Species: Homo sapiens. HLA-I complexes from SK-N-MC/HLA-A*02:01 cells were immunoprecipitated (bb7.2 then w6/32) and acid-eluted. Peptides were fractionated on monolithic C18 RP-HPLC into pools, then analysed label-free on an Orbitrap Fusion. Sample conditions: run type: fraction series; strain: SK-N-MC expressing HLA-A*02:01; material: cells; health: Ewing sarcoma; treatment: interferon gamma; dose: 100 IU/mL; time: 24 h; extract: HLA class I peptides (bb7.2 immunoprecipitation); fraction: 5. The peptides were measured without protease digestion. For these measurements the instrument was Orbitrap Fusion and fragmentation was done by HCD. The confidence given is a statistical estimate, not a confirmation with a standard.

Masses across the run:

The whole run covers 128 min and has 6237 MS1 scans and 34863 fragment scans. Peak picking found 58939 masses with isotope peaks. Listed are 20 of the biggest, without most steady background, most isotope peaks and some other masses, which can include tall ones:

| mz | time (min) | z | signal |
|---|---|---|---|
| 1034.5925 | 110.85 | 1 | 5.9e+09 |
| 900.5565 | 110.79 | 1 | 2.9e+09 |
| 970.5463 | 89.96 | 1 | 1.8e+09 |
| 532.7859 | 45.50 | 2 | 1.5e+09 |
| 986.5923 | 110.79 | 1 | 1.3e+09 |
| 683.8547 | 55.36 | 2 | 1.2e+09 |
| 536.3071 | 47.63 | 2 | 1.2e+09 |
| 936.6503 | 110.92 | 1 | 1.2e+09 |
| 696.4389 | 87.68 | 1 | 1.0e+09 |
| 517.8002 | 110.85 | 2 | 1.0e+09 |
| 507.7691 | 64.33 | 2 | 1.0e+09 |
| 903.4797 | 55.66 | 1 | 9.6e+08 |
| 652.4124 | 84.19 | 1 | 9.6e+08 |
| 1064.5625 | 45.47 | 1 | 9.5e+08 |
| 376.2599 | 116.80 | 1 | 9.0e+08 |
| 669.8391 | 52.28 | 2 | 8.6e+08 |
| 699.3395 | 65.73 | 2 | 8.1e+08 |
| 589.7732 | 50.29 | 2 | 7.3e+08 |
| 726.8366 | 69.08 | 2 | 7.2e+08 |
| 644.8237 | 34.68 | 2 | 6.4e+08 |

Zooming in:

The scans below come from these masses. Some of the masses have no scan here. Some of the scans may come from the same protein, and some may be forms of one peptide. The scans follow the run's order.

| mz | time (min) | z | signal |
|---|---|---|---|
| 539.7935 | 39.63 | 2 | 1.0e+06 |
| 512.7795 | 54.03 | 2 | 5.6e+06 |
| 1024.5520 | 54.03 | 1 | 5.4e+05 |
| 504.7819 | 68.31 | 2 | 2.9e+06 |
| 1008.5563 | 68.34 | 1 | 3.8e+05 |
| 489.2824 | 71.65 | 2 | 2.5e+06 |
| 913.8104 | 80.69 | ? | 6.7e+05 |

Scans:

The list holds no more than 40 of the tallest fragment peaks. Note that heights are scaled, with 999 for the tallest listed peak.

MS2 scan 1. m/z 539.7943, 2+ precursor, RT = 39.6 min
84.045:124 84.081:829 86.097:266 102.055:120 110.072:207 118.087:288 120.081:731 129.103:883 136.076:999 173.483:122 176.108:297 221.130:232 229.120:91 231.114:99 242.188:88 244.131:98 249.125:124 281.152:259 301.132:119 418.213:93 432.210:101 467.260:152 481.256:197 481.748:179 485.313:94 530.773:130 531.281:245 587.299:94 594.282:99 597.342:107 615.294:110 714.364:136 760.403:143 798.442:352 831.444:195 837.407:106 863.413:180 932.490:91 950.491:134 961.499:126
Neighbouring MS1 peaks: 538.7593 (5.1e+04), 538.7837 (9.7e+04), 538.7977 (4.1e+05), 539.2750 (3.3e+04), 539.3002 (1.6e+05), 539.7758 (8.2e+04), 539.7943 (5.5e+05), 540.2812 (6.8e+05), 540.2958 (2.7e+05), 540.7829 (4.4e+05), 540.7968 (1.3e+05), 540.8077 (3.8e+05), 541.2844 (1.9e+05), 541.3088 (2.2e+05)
Suggested sequence: KLKDPSEYV
Confidence in the match: very strong
Peak annotations:
136.076 → imm Y
84.081 → imm K-NH3
798.442 → b7
118.087 → y1
86.097 → imm L/I
281.152 → y2
531.281 → precursor-NH3++
481.256 → b8++
950.491 → y8
961.499 → b8
84.045 → imm E-H2O
102.055 → imm E
837.407 → y7
594.282 → y5
485.313 → b4
932.490 → y8-H2O
242.188 → b2

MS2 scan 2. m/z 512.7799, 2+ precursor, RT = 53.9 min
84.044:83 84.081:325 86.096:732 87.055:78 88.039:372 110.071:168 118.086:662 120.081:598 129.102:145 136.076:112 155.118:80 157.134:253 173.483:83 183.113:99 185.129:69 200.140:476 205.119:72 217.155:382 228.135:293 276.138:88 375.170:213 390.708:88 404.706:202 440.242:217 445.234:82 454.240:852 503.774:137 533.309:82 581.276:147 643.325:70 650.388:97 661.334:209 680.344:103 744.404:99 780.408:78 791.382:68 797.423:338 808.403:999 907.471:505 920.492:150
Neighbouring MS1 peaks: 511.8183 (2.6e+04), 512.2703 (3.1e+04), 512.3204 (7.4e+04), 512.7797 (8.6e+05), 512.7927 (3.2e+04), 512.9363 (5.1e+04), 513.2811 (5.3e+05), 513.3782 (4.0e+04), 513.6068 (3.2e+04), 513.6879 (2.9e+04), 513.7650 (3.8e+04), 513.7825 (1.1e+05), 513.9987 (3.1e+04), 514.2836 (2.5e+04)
Suggested sequence: NLM(ox)KSAFVV
Confidence in the match: very strong
Peak annotations:
808.403 → b7
454.240 → b8++
86.096 → imm L/I
118.086 → y1
120.081 → imm F
907.471 → b8
200.140 → a2
217.155 → y2
797.423 → y7
84.081 → imm K-NH3
228.135 → b2
375.170 → b3
661.334 → b6
404.706 → b7++
503.774 → precursor-H2O++
744.404 → b7-CH4SO
650.388 → y6
276.138 → internal-M(ox)K
445.234 → b8-H2O++
780.408 → a7
87.055 → a1
643.325 → b6-H2O
791.382 → b7-NH3

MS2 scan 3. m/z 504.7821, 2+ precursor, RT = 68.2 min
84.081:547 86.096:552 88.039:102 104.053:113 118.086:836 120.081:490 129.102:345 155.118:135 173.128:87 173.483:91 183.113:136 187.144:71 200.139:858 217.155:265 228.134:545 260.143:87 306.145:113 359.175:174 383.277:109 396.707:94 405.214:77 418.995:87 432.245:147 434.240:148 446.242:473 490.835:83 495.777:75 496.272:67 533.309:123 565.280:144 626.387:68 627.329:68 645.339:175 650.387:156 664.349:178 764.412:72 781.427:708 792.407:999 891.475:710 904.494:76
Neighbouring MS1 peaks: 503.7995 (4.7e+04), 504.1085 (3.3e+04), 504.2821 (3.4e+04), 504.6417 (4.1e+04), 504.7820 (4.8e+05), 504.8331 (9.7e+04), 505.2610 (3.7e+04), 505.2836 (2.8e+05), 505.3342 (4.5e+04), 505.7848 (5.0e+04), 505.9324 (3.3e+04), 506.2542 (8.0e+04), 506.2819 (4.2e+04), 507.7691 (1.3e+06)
Compared with scan 2, the neutral mass is about 16.00 Da lighter. The peaks in common include scan 2's b2, y1, y2 and y6. Shifted by that mass, divided by the ion's charge: scan 2's b3 to 359.175, b6 to 645.339, b7 to 792.407, b7++ to 396.707, b8 to 891.475.
Suggested sequence: NLMKSAFVV
Confidence in the match: very strong
Peak annotations:
792.407 → b7
200.139 → a2
118.086 → y1
891.475 → b8
781.427 → y7
86.096 → imm L/I
84.081 → imm K-NH3
228.134 → b2
120.081 → imm F
446.242 → b8++
217.155 → y2
645.339 → b6
359.175 → b3
650.387 → y6
434.240 → internal-KSAF
104.053 → imm M
306.145 → internal-SAF
396.707 → b7++
260.143 → internal-MK
405.214 → internal-SAFV
495.777 → precursor-H2O++
764.412 → a7
627.329 → b6-H2O
496.272 → precursor-NH3++

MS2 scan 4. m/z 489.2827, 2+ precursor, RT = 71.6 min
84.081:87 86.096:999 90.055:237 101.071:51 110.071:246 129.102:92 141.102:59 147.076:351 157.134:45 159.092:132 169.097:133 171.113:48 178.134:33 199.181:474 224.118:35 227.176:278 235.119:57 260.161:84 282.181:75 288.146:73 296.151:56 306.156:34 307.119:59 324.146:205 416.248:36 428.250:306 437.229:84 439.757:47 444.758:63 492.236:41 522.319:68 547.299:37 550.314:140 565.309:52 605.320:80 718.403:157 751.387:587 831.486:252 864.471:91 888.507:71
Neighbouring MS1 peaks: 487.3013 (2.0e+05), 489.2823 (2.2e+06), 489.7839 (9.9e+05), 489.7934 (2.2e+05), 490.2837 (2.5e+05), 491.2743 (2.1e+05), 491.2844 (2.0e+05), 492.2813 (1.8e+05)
Suggested sequence: LLWHPALGA
Confidence in the match: very strong
Peak annotations:
86.096 → imm L/I
751.387 → y7
199.181 → a2
147.076 → y2
428.250 → y5
227.176 → b2
831.486 → b7
110.071 → imm H
90.055 → y1
324.146 → internal-WH
718.403 → b6
550.314 → b4
169.097 → internal-PA
159.092 → imm W
864.471 → y8
437.229 → internal-LWH
260.161 → y3
282.181 → internal-PAL
888.507 → b8
522.319 → a4
444.758 → b8++
141.102 → internal-PA-CO
235.119 → internal-HP
296.151 → internal-WH-CO
565.309 → y6
171.113 → internal-LG
492.236 → internal-WHPA
416.248 → b7++
306.156 → internal-HPA

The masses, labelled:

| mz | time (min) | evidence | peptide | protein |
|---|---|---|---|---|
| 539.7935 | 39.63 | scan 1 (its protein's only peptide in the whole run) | KLKDPSEYV | ZNF827 (rests on one peptide) |
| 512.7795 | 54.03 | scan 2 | NLM(ox)KSAFVV | STAT3 |
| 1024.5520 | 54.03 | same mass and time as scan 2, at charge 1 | NLM(ox)KSAFVV | STAT3 |
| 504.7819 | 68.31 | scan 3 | NLMKSAFVV | STAT3 |
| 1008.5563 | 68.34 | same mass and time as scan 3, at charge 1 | NLMKSAFVV | STAT3 |
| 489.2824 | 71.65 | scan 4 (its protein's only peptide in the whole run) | LLWHPALGA | TUG1 (rests on one peptide) |
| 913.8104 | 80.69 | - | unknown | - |